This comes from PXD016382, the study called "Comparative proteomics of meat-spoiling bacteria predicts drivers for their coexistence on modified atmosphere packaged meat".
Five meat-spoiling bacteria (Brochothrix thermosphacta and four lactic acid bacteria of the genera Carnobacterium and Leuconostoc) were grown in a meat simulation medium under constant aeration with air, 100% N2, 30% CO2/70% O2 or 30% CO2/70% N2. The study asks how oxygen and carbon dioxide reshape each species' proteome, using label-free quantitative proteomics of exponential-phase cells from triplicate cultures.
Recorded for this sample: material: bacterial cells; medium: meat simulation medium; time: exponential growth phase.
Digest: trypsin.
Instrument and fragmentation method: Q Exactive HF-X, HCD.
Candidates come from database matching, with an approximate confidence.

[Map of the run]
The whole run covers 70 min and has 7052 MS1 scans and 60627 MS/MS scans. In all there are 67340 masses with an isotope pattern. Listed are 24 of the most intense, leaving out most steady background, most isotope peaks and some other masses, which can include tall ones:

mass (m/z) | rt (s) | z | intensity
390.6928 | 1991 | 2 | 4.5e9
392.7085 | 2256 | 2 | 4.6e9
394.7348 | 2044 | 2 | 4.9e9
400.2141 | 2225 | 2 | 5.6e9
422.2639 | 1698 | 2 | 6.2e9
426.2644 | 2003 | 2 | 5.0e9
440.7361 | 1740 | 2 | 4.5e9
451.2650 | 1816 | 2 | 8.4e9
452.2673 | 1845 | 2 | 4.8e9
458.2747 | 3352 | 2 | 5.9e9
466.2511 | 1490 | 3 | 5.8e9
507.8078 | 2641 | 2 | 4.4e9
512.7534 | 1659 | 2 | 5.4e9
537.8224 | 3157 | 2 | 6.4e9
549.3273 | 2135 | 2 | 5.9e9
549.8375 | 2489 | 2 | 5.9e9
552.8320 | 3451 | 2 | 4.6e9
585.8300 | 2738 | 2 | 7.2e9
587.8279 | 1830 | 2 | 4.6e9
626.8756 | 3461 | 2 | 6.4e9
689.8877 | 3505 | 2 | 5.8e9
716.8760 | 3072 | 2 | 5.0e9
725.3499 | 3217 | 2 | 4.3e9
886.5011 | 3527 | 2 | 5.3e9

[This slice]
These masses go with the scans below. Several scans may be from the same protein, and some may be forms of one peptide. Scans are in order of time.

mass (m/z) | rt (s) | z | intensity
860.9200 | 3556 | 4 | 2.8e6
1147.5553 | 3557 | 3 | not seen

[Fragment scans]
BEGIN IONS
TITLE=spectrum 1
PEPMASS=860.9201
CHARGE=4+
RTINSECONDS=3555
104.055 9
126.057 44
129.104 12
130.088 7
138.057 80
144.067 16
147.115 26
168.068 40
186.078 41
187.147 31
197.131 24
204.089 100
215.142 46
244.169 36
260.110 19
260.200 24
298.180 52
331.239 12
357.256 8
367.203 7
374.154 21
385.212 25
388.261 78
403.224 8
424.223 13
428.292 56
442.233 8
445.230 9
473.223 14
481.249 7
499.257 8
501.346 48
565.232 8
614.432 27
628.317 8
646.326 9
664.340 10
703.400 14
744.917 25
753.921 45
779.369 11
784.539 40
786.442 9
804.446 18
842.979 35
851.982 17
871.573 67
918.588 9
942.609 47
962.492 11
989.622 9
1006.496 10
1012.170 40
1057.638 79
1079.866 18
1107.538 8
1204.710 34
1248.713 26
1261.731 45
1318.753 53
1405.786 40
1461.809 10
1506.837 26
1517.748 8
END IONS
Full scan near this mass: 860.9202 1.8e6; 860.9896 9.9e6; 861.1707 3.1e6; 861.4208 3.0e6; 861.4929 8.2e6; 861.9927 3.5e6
Best match: unidentified

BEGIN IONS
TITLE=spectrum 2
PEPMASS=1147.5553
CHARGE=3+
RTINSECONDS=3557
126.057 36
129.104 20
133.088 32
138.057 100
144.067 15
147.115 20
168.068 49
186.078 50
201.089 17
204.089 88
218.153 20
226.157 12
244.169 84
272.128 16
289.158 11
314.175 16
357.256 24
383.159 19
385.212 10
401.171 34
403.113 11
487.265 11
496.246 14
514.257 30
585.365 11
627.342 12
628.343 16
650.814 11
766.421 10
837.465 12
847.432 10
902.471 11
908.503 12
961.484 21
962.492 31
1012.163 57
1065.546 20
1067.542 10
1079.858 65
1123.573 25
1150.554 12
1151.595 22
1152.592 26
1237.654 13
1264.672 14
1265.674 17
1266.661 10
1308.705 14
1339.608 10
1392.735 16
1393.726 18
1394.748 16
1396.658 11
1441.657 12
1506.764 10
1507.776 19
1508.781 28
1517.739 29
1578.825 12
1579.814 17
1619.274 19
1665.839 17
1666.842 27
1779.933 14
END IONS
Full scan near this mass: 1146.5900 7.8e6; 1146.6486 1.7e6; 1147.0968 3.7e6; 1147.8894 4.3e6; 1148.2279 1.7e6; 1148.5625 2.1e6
Best match: no reliable match

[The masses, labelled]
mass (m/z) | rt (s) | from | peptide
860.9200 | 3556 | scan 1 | unknown
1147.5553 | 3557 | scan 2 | unknown